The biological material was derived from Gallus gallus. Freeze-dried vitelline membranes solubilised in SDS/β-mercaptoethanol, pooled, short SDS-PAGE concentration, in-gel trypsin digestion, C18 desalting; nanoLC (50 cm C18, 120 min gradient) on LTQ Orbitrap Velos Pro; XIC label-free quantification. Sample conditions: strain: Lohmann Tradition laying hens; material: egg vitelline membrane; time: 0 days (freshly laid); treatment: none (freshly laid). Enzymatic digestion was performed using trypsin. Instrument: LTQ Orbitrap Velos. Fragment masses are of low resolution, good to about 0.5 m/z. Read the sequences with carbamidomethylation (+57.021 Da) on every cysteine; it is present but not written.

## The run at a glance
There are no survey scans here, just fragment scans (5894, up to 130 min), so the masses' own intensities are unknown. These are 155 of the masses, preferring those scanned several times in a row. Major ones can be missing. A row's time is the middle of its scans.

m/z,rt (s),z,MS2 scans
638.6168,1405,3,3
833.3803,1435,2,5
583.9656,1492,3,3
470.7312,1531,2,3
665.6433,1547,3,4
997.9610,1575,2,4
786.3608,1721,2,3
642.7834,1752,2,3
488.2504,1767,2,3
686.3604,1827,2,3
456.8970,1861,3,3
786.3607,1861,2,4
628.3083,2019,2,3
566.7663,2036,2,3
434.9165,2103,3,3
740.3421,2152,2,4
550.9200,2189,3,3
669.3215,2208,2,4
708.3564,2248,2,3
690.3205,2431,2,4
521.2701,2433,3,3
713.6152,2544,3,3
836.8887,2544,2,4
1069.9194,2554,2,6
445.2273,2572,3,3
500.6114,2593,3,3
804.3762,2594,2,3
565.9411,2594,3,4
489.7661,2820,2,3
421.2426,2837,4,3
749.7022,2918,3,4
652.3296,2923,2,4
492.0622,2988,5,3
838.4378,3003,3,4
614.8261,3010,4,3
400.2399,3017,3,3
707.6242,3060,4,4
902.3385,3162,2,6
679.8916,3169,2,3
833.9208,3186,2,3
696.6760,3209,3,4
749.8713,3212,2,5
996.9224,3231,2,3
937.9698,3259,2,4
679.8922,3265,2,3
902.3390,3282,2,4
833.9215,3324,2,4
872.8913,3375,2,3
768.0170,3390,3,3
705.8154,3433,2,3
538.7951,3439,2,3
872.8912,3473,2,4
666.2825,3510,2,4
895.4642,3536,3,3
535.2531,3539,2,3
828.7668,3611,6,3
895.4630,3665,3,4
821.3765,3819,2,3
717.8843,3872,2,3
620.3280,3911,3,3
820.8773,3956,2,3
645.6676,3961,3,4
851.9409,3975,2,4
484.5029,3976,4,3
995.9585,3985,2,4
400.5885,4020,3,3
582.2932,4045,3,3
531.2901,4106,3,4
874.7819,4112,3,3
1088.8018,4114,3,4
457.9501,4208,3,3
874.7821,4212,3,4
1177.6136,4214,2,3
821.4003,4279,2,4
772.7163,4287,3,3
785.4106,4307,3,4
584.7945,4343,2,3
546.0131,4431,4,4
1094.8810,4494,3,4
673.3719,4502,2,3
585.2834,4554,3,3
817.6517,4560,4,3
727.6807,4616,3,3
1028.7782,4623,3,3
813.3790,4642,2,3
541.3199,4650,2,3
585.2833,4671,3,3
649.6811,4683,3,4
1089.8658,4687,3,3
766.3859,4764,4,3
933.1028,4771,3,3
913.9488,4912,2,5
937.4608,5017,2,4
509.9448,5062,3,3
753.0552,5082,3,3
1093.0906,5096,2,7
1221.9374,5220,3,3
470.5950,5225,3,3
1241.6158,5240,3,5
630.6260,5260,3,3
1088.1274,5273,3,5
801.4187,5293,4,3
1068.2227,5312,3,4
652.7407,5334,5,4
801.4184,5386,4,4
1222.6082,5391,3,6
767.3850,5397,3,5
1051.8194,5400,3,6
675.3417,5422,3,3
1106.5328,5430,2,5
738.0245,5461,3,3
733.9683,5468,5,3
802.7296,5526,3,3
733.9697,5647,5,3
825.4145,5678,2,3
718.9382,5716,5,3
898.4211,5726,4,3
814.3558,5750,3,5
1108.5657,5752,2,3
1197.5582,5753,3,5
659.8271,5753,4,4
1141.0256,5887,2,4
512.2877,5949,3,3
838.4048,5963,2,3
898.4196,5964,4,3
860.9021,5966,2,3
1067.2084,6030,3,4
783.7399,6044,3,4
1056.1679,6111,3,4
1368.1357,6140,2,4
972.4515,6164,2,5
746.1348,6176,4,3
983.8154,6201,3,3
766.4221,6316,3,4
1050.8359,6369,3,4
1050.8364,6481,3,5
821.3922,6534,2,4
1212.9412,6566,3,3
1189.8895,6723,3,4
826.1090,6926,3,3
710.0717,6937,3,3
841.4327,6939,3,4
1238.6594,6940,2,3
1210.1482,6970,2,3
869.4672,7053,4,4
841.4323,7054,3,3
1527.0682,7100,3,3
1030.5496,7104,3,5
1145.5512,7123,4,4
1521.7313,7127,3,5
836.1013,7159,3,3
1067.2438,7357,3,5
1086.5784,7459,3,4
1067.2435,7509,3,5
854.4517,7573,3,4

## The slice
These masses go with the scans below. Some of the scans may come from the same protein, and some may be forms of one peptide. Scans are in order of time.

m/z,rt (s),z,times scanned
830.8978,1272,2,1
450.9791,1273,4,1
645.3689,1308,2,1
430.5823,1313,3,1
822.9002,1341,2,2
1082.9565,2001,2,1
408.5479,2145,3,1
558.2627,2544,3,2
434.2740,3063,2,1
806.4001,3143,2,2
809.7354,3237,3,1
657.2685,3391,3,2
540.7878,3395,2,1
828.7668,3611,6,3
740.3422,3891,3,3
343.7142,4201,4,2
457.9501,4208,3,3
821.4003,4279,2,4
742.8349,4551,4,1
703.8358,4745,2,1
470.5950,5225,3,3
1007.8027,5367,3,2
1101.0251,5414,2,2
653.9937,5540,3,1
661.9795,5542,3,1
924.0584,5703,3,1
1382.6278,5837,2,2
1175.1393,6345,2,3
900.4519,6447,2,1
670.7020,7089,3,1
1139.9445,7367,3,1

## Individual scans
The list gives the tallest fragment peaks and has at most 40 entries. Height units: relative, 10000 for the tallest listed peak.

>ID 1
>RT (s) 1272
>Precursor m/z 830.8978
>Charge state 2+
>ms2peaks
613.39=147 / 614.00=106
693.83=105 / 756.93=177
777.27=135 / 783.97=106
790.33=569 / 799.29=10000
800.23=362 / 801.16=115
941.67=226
Putative peptide: AGM[Oxidation]CPAVGSSPTRPTR
Estimated confidence: low, 60%
Lower-ranked matches: something unlisted, low, 40%
Protein: WAP four-disulfide core domain 2 (WFDC2, A0A8V0YTD7), if the peptide is right
Annotation:
- y9-NH3, 941.67

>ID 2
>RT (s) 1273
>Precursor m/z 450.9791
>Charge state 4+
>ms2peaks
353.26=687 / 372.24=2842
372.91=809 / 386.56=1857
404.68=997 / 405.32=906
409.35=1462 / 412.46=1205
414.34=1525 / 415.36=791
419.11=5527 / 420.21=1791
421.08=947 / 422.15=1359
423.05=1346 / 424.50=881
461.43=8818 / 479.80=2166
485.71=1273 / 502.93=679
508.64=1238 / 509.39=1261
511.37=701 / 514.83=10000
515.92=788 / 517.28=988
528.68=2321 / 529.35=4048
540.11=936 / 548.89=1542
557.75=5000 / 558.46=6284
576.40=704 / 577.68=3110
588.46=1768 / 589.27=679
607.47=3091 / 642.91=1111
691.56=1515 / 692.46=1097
Putative peptide: AGMCPAVGSSPTRPTRR
Estimated confidence: very high, 99%
Lower-ranked matches: none found
Protein: WAP four-disulfide core domain 2 (WFDC2, A0A8V0YTD7)
Annotation:
- y9+++, 353.26
- b8++, 372.91
- y3-H2O, 414.34
- y13+++, 461.43
- y4-H2O, 511.37
- y14+++, 514.83
- b5, 517.28
- y4, 529.35
- y10++, 557.75
- y16+++, 577.68
- y11++, 607.47
- y12++, 642.91
- y13++, 691.56

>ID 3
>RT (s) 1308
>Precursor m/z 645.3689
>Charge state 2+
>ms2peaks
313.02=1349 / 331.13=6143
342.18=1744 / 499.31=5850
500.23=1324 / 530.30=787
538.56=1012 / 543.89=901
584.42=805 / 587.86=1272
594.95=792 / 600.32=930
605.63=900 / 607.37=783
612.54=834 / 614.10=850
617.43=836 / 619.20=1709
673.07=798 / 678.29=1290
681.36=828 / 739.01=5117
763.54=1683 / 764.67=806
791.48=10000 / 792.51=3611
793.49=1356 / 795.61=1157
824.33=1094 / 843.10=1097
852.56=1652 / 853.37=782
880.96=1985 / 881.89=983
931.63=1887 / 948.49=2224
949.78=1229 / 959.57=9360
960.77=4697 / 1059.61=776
Putative peptide: GQRPPAALPAPSK
Estimated confidence: high, 90%
Lower-ranked matches: none found
Protein: WAP four-disulfide core domain 2 (WFDC2, A0A8V0YTD7)
Annotation:
- y3, 331.13
- b3, 342.18
- y5, 499.31
- y5 M+1, 500.23
- b6, 607.37
- b7, 678.29
- b8, 791.48
- b8 M+1, 792.51
- y10, 948.49
- b10, 959.57

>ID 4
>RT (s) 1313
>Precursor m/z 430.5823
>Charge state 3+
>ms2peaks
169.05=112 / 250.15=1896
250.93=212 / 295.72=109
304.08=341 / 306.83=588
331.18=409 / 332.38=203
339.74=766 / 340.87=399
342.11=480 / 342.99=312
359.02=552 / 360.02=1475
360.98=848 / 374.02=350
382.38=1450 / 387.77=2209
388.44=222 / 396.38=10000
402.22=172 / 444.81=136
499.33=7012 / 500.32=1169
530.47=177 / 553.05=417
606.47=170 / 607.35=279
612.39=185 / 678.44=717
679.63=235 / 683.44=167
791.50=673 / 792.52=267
Same neutral mass as scan 3, at another charge and at about the same time. Shared peaks include scan 3's b6, b7, b8, y3 and y5.
Putative peptide: GQRPPAALPAPSK
Estimated confidence: very high, 99%
Lower-ranked matches: none found
Protein: WAP four-disulfide core domain 2 (WFDC2, A0A8V0YTD7)
Annotation:
- y5++, 250.15
- y6++, 306.83
- y3, 331.18
- b7++, 339.74
- b8++, 396.38
- y4, 402.22
- y5, 499.33
- y5 M+1, 500.32
- y11++, 553.05
- b6, 607.35
- y6, 612.39
- b7, 678.44
- b7 M+1, 679.63
- y7, 683.44
- b8, 791.50
- b8 M+1, 792.52

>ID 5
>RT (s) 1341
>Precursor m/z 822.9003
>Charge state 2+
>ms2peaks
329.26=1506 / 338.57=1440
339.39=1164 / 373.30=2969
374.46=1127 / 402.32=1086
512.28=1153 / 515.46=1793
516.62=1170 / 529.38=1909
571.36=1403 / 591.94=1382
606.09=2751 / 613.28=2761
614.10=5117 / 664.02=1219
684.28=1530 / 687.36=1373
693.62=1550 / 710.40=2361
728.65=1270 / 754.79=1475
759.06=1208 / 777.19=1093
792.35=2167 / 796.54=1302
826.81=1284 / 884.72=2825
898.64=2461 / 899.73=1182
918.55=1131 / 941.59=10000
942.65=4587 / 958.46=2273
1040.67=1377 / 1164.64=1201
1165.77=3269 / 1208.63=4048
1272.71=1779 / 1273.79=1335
Putative peptide: AGMCPAVGSSPTRPTR
Estimated confidence: high, 90%
Lower-ranked matches: none found
Protein: WAP four-disulfide core domain 2 (WFDC2, A0A8V0YTD7)
Annotation:
- y3, 373.30
- b4-H2O, 402.32
- y4-NH3, 512.28
- y4, 529.38
- b7, 687.36
- y13++, 693.62
- y6-NH3, 710.40
- y14++, 759.06
- y7-H2O, 796.54
- b10, 918.55
- y9, 958.46
- b13, 1272.71
- b13 M+1, 1273.79

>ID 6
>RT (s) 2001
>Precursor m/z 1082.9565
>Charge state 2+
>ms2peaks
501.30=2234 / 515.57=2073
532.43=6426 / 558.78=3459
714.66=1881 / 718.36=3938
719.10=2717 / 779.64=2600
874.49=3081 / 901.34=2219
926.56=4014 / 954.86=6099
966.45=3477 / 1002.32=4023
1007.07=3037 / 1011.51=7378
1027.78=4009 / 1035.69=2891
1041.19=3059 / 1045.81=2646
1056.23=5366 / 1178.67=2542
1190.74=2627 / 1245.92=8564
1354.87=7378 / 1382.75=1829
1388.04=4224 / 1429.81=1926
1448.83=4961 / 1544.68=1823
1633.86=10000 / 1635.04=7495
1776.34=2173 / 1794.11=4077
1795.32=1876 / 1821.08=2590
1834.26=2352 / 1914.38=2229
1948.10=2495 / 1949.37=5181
Putative peptide: GSLGPCLERCDSDADCPGAK
Estimated confidence: high, 90%
Lower-ranked matches: none found
Protein: WAP four-disulfide core domain 2 (WFDC2, A0A8V0YTD7)
Annotation:
- y5-NH3, 515.57
- y5, 532.43
- y7, 718.36
- y17++, 954.86
- y10, 1035.69
- y19-H2O++, 1045.81
- y11-NH3, 1178.67
- b11, 1245.92
- b13-H2O, 1429.81
- b15, 1633.86
- b15 M+1, 1635.04
- b16, 1794.11
- b18, 1948.10

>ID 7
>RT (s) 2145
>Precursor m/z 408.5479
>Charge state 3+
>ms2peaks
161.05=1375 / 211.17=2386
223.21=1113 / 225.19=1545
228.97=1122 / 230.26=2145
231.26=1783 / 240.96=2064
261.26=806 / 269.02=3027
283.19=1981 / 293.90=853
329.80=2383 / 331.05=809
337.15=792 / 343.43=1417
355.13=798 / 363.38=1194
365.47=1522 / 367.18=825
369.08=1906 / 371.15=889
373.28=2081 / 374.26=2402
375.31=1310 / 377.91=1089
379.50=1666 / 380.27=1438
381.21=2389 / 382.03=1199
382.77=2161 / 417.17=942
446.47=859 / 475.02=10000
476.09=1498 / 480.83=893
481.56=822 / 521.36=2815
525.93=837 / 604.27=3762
Putative peptide: unassigned

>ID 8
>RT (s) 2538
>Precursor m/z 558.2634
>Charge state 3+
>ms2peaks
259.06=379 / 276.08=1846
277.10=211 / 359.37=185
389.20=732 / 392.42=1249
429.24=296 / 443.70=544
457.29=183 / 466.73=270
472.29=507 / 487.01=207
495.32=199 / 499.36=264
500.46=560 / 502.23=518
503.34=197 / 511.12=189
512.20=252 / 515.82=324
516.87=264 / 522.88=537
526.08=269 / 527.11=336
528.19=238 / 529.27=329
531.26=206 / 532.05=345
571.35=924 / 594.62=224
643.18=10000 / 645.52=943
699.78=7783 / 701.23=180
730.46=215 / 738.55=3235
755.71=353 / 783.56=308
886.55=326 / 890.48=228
Putative peptide: FQLPCEDPDNPGKR
Estimated confidence: high, 90%
Lower-ranked matches: none found
Protein: Mucin 6, oligomeric mucus/gel-forming (A0A8V0ZRJ7)
Annotation:
- b2, 276.08
- b3, 389.20
- y7++, 392.42
- y4, 457.29
- y5, 571.35
- y11++, 643.18
- y12++, 699.78
- y7, 783.56
- b7, 890.48

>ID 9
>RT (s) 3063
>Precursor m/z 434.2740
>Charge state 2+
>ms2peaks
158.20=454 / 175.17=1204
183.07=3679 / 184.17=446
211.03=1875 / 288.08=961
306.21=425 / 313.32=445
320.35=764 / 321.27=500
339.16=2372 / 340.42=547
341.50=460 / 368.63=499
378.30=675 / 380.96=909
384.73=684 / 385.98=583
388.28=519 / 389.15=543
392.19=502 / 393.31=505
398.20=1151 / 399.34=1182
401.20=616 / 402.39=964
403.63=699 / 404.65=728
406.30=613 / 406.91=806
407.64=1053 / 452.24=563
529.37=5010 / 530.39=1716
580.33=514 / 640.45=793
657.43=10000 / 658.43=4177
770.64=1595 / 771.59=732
Putative peptide: PLQLQLR
Estimated confidence: very high, 99%
Lower-ranked matches: none found
Protein: Zona pellucida glycoprotein 1 (ZP1, A0A8V0Z7G6)
Annotation:
- y1-NH3, 158.20
- y1, 175.17
- a2, 183.07
- b2, 211.03
- y2, 288.08
- b3, 339.16
- y6++, 385.98
- y3-H2O, 398.20
- y3-NH3, 399.34
- b4, 452.24
- y4, 529.37
- y4 M+1, 530.39
- b5, 580.33
- y5-NH3, 640.45
- y5, 657.43
- y5 M+1, 658.43
- y6, 770.64
- y6 M+1, 771.59

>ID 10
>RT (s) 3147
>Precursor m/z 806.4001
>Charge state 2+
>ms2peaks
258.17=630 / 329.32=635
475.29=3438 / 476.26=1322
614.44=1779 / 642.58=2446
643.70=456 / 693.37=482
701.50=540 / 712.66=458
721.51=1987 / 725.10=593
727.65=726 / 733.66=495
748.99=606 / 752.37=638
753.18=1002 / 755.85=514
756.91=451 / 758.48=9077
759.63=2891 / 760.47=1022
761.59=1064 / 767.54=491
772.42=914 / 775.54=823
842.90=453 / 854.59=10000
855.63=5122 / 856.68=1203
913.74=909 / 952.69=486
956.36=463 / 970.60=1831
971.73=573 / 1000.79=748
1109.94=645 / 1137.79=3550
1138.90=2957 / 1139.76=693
Putative peptide: VRLCLPDGPEPCAK
Estimated confidence: high, 90%
Lower-ranked matches: none found
Protein: Uromodulin (UMOD, A0A8V0ZX78)
Annotation:
- y4, 475.29
- y4 M+1, 476.26
- a5, 614.44
- b5, 642.58
- b5 M+1, 643.70
- y6, 701.50
- b6-H2O, 721.51
- y7, 758.48
- y7 M+1, 759.63
- b7, 854.59
- b7 M+1, 855.63
- y9-H2O, 952.69
- y9, 970.60
- y9 M+1, 971.73
- b10, 1137.79
- b10 M+1, 1138.90

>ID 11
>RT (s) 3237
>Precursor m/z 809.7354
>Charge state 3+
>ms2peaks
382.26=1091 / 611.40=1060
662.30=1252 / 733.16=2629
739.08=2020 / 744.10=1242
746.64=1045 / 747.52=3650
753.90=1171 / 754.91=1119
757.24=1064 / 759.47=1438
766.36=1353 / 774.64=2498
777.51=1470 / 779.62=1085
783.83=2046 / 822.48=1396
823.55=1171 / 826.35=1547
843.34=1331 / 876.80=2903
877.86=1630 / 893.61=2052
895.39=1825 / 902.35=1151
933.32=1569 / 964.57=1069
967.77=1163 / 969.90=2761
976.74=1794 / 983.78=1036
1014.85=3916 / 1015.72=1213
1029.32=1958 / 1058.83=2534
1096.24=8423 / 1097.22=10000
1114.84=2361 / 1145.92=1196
Putative peptide: HVYYITGETKDQVANSAFVER
Estimated confidence: high, 90%
Lower-ranked matches: none found
Protein: Heat shock protein HSP 90-alpha (HSP90AA1, P11501)
Annotation:
- b3-H2O, 382.26
- y13++, 733.16
- b6, 777.51
- y7, 822.48
- y15++, 826.35
- y16++, 876.80
- y8, 893.61
- y17++, 933.32
- y18++, 1014.85
- y19++, 1096.24
- y20++, 1145.92

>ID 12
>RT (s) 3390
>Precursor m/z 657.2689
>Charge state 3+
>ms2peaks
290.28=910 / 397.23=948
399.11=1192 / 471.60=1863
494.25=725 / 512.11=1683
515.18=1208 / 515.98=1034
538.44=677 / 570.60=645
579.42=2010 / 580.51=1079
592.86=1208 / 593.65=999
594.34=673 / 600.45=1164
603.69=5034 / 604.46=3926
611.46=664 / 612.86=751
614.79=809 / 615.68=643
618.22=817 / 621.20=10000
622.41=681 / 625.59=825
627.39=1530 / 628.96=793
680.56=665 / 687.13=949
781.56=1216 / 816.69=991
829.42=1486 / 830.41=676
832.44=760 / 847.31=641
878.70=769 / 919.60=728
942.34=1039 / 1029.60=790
Putative peptide: CCFSGCGLSCTTPYTAK
Estimated confidence: high, 90%
Lower-ranked matches: none found
Protein: WAP four-disulfide core domain 2 (WFDC2, A0A8V0YTD7)
Annotation:
- y5++, 290.28
- y8++ or b8++, 471.60
- y9++ or b9++, 515.18
- y5, 579.42
- b5-H2O, 594.34
- y6, 680.56
- y7, 781.56
- y15-H2O++, 816.69
- b7, 829.42
- b7 M+1, 830.41
- b8, 942.34
- b9, 1029.60

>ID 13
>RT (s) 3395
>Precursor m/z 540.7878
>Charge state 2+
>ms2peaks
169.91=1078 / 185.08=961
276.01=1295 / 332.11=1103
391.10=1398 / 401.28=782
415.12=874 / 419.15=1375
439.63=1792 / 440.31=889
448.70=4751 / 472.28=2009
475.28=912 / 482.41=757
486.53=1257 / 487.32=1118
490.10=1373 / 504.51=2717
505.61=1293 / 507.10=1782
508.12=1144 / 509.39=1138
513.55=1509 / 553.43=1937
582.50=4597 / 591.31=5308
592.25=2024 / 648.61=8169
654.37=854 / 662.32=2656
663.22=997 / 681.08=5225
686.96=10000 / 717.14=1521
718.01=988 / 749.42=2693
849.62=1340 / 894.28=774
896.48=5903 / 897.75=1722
Putative peptide: AIFSASIDTR
Estimated confidence: very high, 99%
Lower-ranked matches: none found
Protein: Very low-density lipoprotein receptor (VLDLR, P98165)
Annotation:
- b2, 185.08
- y2, 276.01
- b3, 332.11
- y3, 391.10
- b4-H2O, 401.28
- b4, 419.15
- y8++, 448.70
- b5-H2O, 472.28
- b5, 490.10
- y5, 591.31
- y5 M+1, 592.25
- y6, 662.32
- y6 M+1, 663.22
- y7, 749.42
- y8, 896.48

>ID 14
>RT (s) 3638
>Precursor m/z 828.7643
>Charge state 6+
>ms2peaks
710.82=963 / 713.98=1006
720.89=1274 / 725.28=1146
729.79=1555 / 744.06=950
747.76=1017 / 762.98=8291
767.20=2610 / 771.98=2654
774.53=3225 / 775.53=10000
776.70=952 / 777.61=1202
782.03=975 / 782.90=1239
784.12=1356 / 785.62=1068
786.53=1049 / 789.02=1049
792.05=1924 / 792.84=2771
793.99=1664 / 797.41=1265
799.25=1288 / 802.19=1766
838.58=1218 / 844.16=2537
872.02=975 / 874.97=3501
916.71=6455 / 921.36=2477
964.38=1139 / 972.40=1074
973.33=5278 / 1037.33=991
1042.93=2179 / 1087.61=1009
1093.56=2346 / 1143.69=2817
Putative peptide: unidentified

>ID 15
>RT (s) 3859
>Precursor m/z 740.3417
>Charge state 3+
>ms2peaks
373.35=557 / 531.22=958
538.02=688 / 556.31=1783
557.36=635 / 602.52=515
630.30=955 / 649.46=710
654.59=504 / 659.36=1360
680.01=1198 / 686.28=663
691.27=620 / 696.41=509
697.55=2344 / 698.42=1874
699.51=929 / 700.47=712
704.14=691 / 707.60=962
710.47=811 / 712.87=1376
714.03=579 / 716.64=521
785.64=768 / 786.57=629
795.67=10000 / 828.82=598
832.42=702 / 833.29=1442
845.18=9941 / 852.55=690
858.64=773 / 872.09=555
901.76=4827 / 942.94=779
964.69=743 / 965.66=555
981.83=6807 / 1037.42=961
Putative peptide: AGECLVLCLEDKDCPPSQK
Estimated confidence: very high, 99%
Lower-ranked matches: none found
Protein: WAP four-disulfide core domain 2 (WFDC2, A0A8V0YTD7)
Annotation:
- b5, 531.22
- y9++, 538.02
- y5, 556.31
- y5 M+1, 557.36
- b6, 630.30
- y13++, 795.67
- b14++, 832.42
- y14++, 845.18
- y15++, 901.76
- y16++, 981.83

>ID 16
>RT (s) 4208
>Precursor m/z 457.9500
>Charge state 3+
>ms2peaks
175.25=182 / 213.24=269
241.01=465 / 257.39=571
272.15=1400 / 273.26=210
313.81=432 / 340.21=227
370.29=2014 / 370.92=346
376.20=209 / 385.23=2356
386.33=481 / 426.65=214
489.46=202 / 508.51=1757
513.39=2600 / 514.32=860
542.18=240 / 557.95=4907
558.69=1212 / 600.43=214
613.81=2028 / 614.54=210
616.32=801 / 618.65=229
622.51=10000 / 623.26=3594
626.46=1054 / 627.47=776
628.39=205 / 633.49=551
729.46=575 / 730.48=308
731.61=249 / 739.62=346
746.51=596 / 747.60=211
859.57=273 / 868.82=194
Putative peptide: KEVFELLKIPR
Estimated confidence: very high, 99%
Lower-ranked matches: none found
Protein: Uromodulin (UMOD, A0A8V0ZX78)
Annotation:
- y1, 175.25
- y4++, 257.39
- y2, 272.15
- y5++, 313.81
- b3-NH3, 340.21
- y6++, 370.29
- y3, 385.23
- y3 M+1, 386.33
- y8++, 508.51
- y4, 513.39
- y4 M+1, 514.32
- y9++, 557.95
- b5-NH3, 616.32
- y10++, 622.51
- y5, 626.46
- b5, 633.49
- b6-NH3, 729.46
- b6-NH3 M+1, 730.48
- y6, 739.62
- b6, 746.51
- b6 M+1, 747.60
- b7, 859.57

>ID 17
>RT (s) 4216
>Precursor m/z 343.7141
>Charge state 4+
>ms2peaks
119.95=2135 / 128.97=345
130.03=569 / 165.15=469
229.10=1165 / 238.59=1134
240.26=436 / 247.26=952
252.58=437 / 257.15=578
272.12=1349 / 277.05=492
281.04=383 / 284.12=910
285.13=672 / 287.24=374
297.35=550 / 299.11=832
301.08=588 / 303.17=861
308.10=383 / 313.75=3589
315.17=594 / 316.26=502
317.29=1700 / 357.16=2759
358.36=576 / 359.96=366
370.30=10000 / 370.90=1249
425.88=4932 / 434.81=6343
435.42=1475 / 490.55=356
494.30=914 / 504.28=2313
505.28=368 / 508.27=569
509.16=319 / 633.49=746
Same neutral mass as scan 16, at another charge and at about the same time. The peaks in common include that scan's b5, y2, y5++, y6++ and y8++.
Putative peptide: KEVFELLKIPR
Estimated confidence: very high, 99%
Lower-ranked matches: none found
Protein: Uromodulin (UMOD, A0A8V0ZX78)
Annotation:
- imm F, 119.95
- y6+++, 247.26
- y2, 272.12
- y5++, 313.75
- b5++, 317.29
- b3, 357.16
- b3 M+1, 358.36
- y6++, 370.30
- y7-H2O++, 425.88
- y7++, 434.81
- b8++, 494.30
- b4, 504.28
- b4 M+1, 505.28
- y8++, 508.27
- b5, 633.49

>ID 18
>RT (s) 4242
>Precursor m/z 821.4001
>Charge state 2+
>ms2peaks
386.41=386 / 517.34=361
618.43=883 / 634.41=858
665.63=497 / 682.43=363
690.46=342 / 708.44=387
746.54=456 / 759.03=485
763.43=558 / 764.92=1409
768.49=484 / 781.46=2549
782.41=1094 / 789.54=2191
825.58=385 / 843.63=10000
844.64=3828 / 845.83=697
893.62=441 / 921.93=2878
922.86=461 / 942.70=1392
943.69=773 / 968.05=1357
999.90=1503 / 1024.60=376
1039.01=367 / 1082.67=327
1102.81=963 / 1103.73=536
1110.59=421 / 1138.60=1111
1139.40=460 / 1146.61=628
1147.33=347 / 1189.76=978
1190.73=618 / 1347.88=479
Putative peptide: FFSASCVPGATIEQK
Estimated confidence: very high, 99%
Lower-ranked matches: none found
Protein: Ovotransferrin (P02789)
Annotation:
- y3-H2O, 386.41
- y4, 517.34
- y5, 618.43
- b6-H2O, 682.43
- y7, 746.54
- b7-H2O, 781.46
- b7-H2O M+1, 782.41
- y8-H2O, 825.58
- y8, 843.63
- y8 M+1, 844.64
- y9, 942.70
- y9 M+1, 943.69
- b10, 1024.60
- y10, 1102.81
- y10 M+1, 1103.73
- y11, 1189.76
- y11 M+1, 1190.73
- y13, 1347.88

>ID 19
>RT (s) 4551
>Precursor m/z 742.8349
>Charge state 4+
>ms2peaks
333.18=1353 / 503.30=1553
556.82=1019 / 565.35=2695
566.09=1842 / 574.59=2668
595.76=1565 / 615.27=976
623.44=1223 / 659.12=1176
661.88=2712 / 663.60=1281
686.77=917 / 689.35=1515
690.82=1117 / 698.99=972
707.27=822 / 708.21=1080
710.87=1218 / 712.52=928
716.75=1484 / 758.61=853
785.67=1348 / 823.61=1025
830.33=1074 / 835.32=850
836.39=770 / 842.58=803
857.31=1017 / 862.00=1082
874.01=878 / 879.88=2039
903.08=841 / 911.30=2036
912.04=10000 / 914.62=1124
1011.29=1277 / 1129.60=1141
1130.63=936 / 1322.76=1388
Putative peptide: AKKSDCGEWQWSVCVPTNGDCGLGTR
Estimated confidence: high, 90%
Lower-ranked matches: none found
Protein: Pleiotrophin (PTN, P32760)
Annotation:
- y3, 333.18
- y5, 503.30
- y11++, 574.59
- y6, 663.60
- y8, 835.32
- b14++, 862.00
- y11-H2O, 1129.60
- y11-H2O M+1, 1130.63

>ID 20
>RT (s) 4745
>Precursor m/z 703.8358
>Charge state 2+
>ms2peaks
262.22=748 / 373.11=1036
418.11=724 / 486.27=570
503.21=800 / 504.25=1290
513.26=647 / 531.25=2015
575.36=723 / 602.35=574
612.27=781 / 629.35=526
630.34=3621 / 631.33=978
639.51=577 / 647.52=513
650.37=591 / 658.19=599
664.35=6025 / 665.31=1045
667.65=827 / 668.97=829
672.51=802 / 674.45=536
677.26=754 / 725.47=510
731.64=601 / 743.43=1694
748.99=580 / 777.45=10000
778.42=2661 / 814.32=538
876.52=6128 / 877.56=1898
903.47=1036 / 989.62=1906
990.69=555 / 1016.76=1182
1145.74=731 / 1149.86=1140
Compared with scan 15, this peptide measures about 812.35 Da lighter. Recurring here: that scan's b5 and b6. Moved by the same mass, divided by the ion's charge: that scan's y16++ to 575.36 (y9++ here).
Putative peptide: AGECLVLCLEDK
Estimated confidence: very high, 99%
Lower-ranked matches: none found
Protein: WAP four-disulfide core domain 2 (WFDC2, A0A8V0YTD7)
Annotation:
- y2, 262.22
- b4, 418.11
- a5, 503.21
- y4, 504.25
- b5-H2O, 513.26
- b5, 531.25
- y9++, 575.36
- a6, 602.35
- b6-H2O, 612.27
- b6, 630.34
- b6 M+1, 631.33
- y5, 664.35
- y5 M+1, 665.31
- b7-H2O, 725.47
- b7, 743.43
- y6, 777.45
- y6 M+1, 778.42
- y7, 876.52
- y7 M+1, 877.56
- b8, 903.47
- y8, 989.62
- y8 M+1, 990.69
- b10, 1145.74

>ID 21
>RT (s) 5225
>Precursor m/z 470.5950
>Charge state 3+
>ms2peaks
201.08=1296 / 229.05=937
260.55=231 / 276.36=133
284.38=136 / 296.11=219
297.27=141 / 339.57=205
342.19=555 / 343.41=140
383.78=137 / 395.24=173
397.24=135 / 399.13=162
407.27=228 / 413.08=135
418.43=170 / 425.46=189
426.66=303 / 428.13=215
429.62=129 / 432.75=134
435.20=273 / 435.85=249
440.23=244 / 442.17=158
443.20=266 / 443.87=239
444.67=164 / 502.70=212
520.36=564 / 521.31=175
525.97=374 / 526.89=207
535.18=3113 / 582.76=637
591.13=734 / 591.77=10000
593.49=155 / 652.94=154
Putative peptide: DLLFKDSAIM[Oxidation]LK
Estimated confidence: very high, 99%
Lower-ranked matches: none found
Protein: Ovotransferrin (P02789)
Annotation:
- a2, 201.08
- b2, 229.05
- b3, 342.19
- y3, 407.27
- y4, 520.36
- y4 M+1, 521.31
- y9++, 535.18
- y10++, 591.77

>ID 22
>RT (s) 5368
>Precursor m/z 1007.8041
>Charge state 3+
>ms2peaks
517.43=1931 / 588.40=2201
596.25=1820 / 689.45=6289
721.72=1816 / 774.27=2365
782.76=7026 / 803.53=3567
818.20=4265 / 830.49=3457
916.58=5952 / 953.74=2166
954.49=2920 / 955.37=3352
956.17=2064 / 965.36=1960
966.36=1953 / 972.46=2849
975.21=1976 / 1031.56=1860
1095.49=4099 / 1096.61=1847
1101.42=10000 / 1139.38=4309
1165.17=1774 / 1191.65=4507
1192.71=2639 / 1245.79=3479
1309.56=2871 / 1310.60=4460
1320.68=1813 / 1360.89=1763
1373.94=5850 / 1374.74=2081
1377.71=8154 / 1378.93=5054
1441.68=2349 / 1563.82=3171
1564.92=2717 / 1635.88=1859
Putative peptide: QFGAECKYQFQAWGECDLNTALKTR
Estimated confidence: very high, 99%
Lower-ranked matches: none found
Protein: Pleiotrophin (PTN, P32760)
Annotation:
- y4, 517.43
- y5, 588.40
- y10++, 596.25
- y6, 689.45
- y13++, 782.76
- y7, 803.53
- y14++, 818.20
- y20+++, 830.49
- y8, 916.58
- y16++, 955.37
- y24+++, 965.36
- y9, 1031.56
- b9-NH3, 1095.49
- b9-NH3 M+1, 1096.61
- y19++, 1165.17
- y10, 1191.65
- y10 M+1, 1192.71
- b22++ or y21++, 1309.56
- y11, 1320.68
- y23++ or b23++, 1373.94
- y12, 1377.71
- b12-NH3, 1441.68
- y13, 1563.82
- y13 M+1, 1564.92

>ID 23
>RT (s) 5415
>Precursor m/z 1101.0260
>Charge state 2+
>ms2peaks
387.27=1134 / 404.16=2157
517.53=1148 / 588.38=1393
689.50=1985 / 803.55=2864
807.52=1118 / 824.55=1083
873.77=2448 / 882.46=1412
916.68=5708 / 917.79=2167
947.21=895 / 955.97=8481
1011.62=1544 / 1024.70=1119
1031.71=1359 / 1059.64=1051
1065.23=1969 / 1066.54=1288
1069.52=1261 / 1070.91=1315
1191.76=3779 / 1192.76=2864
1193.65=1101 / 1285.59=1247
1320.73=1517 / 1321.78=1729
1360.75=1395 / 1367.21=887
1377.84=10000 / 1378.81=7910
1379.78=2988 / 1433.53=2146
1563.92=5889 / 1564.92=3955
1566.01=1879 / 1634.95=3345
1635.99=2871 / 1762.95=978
Compared with scan 22, the neutral mass is about 820.35 Da lighter. Shared peaks include that scan's y6, y7, y8, y9, y10, y11, y12 and y13.
Putative peptide: YQFQAWGECDLNTALKTR
Estimated confidence: very high, 99%
Lower-ranked matches: none found
Protein: Pleiotrophin (PTN, P32760)
Annotation:
- y3-NH3, 387.27
- y3, 404.16
- y4, 517.53
- y5, 588.38
- y6, 689.50
- y7, 803.55
- b6-NH3, 807.52
- b6, 824.55
- y8, 916.68
- y8 M+1, 917.79
- y9, 1031.71
- y10, 1191.76
- y10 M+1, 1192.76
- b10, 1285.59
- y11, 1320.73
- y12-NH3, 1360.75
- y12, 1377.84
- y12 M+1, 1378.81
- y13, 1563.92
- y13 M+1, 1564.92
- y14, 1634.95
- y14 M+1, 1635.99
- y15, 1762.95

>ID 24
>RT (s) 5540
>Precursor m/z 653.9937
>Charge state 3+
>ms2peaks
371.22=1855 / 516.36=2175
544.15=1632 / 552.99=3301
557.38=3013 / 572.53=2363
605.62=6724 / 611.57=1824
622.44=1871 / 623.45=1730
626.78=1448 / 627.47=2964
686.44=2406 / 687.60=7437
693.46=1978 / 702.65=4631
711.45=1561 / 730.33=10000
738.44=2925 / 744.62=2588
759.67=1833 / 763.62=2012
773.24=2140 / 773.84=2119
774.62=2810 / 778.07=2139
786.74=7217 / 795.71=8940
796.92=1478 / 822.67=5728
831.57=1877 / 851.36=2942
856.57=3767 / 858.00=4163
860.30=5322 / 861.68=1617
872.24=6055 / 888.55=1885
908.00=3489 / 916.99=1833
Putative peptide: GAIEWEGIESGSVEQAVAK
Estimated confidence: very high, 99%
Lower-ranked matches: none found
Protein: Ovotransferrin (P02789)
Annotation:
- b4, 371.22
- y5, 516.36
- y11++, 552.99
- b5, 557.38
- y6-H2O, 627.47
- b6, 686.44
- y14-H2O++, 693.46
- y14++, 702.65
- y7, 744.62
- b15-H2O++, 778.07
- y15++, 795.71
- b16++, 822.67
- y8, 831.57
- b8, 856.57
- y16++, 860.30
- b17++, 872.24
- y9, 888.55

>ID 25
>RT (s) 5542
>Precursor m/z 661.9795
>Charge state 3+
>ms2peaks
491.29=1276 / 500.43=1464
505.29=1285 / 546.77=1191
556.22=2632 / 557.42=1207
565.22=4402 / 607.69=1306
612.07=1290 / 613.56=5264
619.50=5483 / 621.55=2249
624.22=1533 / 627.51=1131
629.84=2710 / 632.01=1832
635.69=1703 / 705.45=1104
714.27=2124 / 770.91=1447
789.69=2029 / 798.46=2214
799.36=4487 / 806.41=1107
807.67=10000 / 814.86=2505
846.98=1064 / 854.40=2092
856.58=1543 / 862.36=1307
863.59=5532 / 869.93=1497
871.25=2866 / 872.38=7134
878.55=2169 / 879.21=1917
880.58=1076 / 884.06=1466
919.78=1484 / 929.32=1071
Putative peptide: unknown

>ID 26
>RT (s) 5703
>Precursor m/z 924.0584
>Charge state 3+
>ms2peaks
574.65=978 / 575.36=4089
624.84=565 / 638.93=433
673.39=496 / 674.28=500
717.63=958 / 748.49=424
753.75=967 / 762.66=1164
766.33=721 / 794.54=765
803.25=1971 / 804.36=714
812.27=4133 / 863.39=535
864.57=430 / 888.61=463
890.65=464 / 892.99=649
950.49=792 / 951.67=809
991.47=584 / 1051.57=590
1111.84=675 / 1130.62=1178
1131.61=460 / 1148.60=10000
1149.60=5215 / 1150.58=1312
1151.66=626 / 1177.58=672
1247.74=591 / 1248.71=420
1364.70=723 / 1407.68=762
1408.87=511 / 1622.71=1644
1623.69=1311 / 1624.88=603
Putative peptide: KSDCGEWQWSVCVPTN[Deamidated]GDCGLGTR
Estimated confidence: moderate, 80%
Lower-ranked matches: something unlisted, very low, 20%
Protein: Pleiotrophin (PTN, P32760), if the peptide is right
Annotation:
- y11++, 574.65
- b12++, 762.66
- b13-H2O++ or b13-NH3++, 803.25
- b13++, 812.27
- b7, 863.39
- y16++, 890.65
- y9, 950.49
- b8, 991.47
- y10, 1051.57
- y11-H2O, 1130.62
- y11-H2O M+1, 1131.61
- y11, 1148.60
- y11 M+1, 1149.60
- b9, 1177.58
- y12, 1247.74
- y12 M+1, 1248.71
- y13, 1407.68
- y13 M+1, 1408.87
- b13, 1622.71
- b13 M+1, 1623.69

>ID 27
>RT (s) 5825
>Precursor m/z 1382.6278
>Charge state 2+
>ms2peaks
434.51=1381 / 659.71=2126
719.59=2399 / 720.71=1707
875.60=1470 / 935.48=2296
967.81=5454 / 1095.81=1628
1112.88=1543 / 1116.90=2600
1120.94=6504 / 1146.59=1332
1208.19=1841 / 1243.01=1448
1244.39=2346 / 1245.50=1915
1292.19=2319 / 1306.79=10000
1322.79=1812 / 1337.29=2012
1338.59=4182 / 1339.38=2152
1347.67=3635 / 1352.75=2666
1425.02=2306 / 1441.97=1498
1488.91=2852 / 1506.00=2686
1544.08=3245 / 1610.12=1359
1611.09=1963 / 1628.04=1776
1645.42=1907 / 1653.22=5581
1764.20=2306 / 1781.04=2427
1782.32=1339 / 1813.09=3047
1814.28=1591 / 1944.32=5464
Against scan 22, this peptide measures about 257.15 Da lighter. Shifted by that mass: scan 22's y8 to 659.71 (y6 here), y12 to 1120.94 (y10 here), y13 to 1306.79 (y11 here).
Putative peptide: QFGAECKYQFQAWGECDLNTALK
Estimated confidence: high, 90%
Lower-ranked matches: none found
Protein: Pleiotrophin (PTN, P32760)
Annotation:
- y6, 659.71
- b8-NH3, 967.81
- b9-NH3, 1095.81
- b9, 1112.88
- y18++, 1116.90
- y10, 1120.94
- b10-NH3, 1243.01
- y11, 1306.79
- b12-NH3, 1441.97
- y13-NH3, 1488.91
- y13, 1506.00
- b13-NH3, 1628.04
- y14, 1653.22
- y15-NH3, 1764.20
- y15, 1781.04
- b15-H2O, 1813.09
- b15-H2O M+1, 1814.28
- y16, 1944.32

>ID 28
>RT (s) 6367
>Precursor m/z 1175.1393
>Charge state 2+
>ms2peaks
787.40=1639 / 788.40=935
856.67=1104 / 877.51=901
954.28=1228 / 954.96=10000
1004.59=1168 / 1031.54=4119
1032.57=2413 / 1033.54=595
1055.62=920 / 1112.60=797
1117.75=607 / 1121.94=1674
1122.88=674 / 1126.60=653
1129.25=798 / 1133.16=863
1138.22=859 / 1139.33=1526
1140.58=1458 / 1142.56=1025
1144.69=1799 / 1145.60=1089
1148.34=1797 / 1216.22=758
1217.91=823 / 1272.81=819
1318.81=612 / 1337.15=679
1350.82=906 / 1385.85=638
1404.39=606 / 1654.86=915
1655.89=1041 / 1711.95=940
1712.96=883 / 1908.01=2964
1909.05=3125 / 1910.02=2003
Putative peptide: TQLVPVGPATLQLPFPSHYQR
Estimated confidence: high, 90%
Lower-ranked matches: none found
Protein: Zona pellucida glycoprotein 1 (ZP1, A0A8V0Z7G6)
Annotation:
- y6, 787.40
- y6 M+1, 788.40
- y15++, 856.67
- y17++, 954.96
- y8, 1031.54
- y8 M+1, 1032.57
- y9-H2O, 1126.60
- y9, 1144.69
- y9 M+1, 1145.60
- y10, 1272.81
- b13, 1318.81
- y11, 1385.85
- y14, 1654.86
- y14 M+1, 1655.89
- y15, 1711.95
- y15 M+1, 1712.96
- y17, 1908.01
- y17 M+1, 1909.05

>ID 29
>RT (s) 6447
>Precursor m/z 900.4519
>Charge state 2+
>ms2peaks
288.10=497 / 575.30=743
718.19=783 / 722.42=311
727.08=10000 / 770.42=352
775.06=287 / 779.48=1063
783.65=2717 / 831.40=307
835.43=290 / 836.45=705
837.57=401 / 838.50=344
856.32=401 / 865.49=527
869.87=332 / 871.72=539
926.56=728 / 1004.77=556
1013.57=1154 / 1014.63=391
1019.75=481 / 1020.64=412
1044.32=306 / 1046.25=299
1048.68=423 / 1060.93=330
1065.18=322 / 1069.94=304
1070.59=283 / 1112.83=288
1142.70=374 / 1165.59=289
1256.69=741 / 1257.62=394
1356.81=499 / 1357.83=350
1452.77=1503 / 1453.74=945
Putative peptide: AYLPVNESFGFTADLR
Estimated confidence: very high, 99%
Lower-ranked matches: none found
Protein: Elongation factor 2 (EEF2, Q90705)
Annotation:
- y5, 575.30
- y6, 722.42
- y13++, 727.08
- b7-NH3, 770.42
- y7, 779.48
- y14++, 783.65
- y8, 926.56
- y9, 1013.57
- y9 M+1, 1014.63
- y10, 1142.70
- y11, 1256.69
- y11 M+1, 1257.62
- y13, 1452.77
- y13 M+1, 1453.74

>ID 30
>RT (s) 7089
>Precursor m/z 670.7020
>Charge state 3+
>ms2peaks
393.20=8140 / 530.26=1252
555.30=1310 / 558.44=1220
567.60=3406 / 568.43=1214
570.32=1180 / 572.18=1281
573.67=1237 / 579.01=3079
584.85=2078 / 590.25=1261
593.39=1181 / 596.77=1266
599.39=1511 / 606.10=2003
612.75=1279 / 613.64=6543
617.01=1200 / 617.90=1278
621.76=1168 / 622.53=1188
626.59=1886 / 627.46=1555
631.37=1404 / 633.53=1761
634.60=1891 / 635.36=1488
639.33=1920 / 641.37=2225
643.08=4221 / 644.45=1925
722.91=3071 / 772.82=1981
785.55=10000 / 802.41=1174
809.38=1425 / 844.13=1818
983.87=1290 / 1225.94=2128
Putative peptide: LLNLITWELEPDGVLER
Estimated confidence: high, 90%
Lower-ranked matches: none found
Protein: Dickkopf-related protein 3 (DKK3, Q90839)
Annotation:
- b5, 567.60
- b5 M+1, 568.43
- y5, 573.67
- y10++, 579.01
- b10++, 613.64
- y7, 785.55
- b8, 983.87
- b10, 1225.94

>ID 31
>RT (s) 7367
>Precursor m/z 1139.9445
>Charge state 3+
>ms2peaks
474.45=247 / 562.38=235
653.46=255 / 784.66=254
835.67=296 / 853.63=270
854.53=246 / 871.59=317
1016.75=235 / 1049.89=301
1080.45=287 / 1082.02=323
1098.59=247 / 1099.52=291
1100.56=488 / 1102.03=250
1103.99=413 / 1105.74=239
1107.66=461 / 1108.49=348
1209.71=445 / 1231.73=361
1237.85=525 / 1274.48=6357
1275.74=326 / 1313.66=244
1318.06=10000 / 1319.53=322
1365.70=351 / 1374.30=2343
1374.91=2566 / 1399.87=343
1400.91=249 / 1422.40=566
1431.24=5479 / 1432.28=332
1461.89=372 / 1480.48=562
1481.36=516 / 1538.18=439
Putative peptide: TATANVLLSPFSLATALSGLSLGAGERTEDVISR
Estimated confidence: low, 60%
Lower-ranked matches: something unlisted, low, 40%
Protein: Serpin family F member 1 (SERPINF1, A0A8V1AK00), if the peptide is right
Annotation:
- y4, 474.45
- b7-H2O, 653.46
- b9-H2O, 853.63
- y20++, 1016.75
- b11-NH3, 1098.59
- y25++, 1274.48
- y26++, 1318.06
- y27++, 1374.30
- y28++, 1431.24
- y29++, 1480.48

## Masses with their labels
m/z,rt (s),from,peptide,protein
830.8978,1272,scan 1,AGM[Oxidation]CPAVGSSPTRPTR (uncertain),"WFDC2, if the peptide is right"
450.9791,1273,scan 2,AGMCPAVGSSPTRPTRR,WFDC2
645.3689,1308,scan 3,GQRPPAALPAPSK,WFDC2
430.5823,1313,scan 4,GQRPPAALPAPSK,WFDC2
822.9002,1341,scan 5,AGMCPAVGSSPTRPTR,WFDC2
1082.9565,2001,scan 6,GSLGPCLERCDSDADCPGAK,WFDC2
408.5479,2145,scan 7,not assigned,-
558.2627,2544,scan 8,FQLPCEDPDNPGKR,"Mucin 6, oligomeric mucus/gel-forming (A0A8V0ZRJ7)"
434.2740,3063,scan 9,PLQLQLR,ZP1
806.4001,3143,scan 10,VRLCLPDGPEPCAK,UMOD
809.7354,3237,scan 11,HVYYITGETKDQVANSAFVER,HSP90AA1
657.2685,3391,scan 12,CCFSGCGLSCTTPYTAK,WFDC2
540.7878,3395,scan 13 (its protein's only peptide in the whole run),AIFSASIDTR,VLDLR (rests on one peptide)
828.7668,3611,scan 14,not assigned,-
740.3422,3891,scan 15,AGECLVLCLEDKDCPPSQK,WFDC2
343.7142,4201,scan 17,KEVFELLKIPR,UMOD
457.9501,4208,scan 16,KEVFELLKIPR,UMOD
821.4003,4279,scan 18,FFSASCVPGATIEQK,Ovotransferrin (P02789)
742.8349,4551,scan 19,AKKSDCGEWQWSVCVPTNGDCGLGTR,PTN
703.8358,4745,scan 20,AGECLVLCLEDK,WFDC2
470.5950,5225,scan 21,DLLFKDSAIM[Oxidation]LK,Ovotransferrin (P02789)
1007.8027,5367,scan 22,QFGAECKYQFQAWGECDLNTALKTR,PTN
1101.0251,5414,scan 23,YQFQAWGECDLNTALKTR,PTN
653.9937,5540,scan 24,GAIEWEGIESGSVEQAVAK,Ovotransferrin (P02789)
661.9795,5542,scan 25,not assigned,-
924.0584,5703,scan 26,KSDCGEWQWSVCVPTN[Deamidated]GDCGLGTR (uncertain),"PTN, if the peptide is right"
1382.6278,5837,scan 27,QFGAECKYQFQAWGECDLNTALK,PTN
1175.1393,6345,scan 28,TQLVPVGPATLQLPFPSHYQR,ZP1
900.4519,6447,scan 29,AYLPVNESFGFTADLR,EEF2
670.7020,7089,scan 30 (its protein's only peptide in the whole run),LLNLITWELEPDGVLER,DKK3 (rests on one peptide)
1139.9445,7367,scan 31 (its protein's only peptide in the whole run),TATANVLLSPFSLATALSGLSLGAGERTEDVISR (uncertain),"SERPINF1, if the peptide is right (rests on one peptide)"

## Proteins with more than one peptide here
- Scans 2, 3, 4, 5, 6, 12, 15 and 20: 7 peptides of WAP four-disulfide core domain 2 (WFDC2, A0A8V0YTD7). These scans cover residues 46-75, 172-188, 198-217 and 246-264 of its 282 residues. Scan 1 may belong here too.
- Scans 9 and 28: 2 peptides of Zona pellucida glycoprotein 1 (ZP1, A0A8V0Z7G6). These scans cover residues 815-821 and 898-918 of its 1100 residues.
- Scans 10, 16 and 17: 2 peptides of Uromodulin (UMOD, A0A8V0ZX78). These scans cover residues 99-109 and 325-338 of its 419 residues.
- Scans 18, 21 and 24: 3 peptides of Ovotransferrin (P02789). These scans cover residues 155-188 and 316-327 of its 705 residues.
- Scans 19, 22, 23 and 27: 4 peptides of Pleiotrophin (PTN, P32760). These scans cover residues 40-65 and 92-116 of its 165 residues. Scan 26 may belong here too.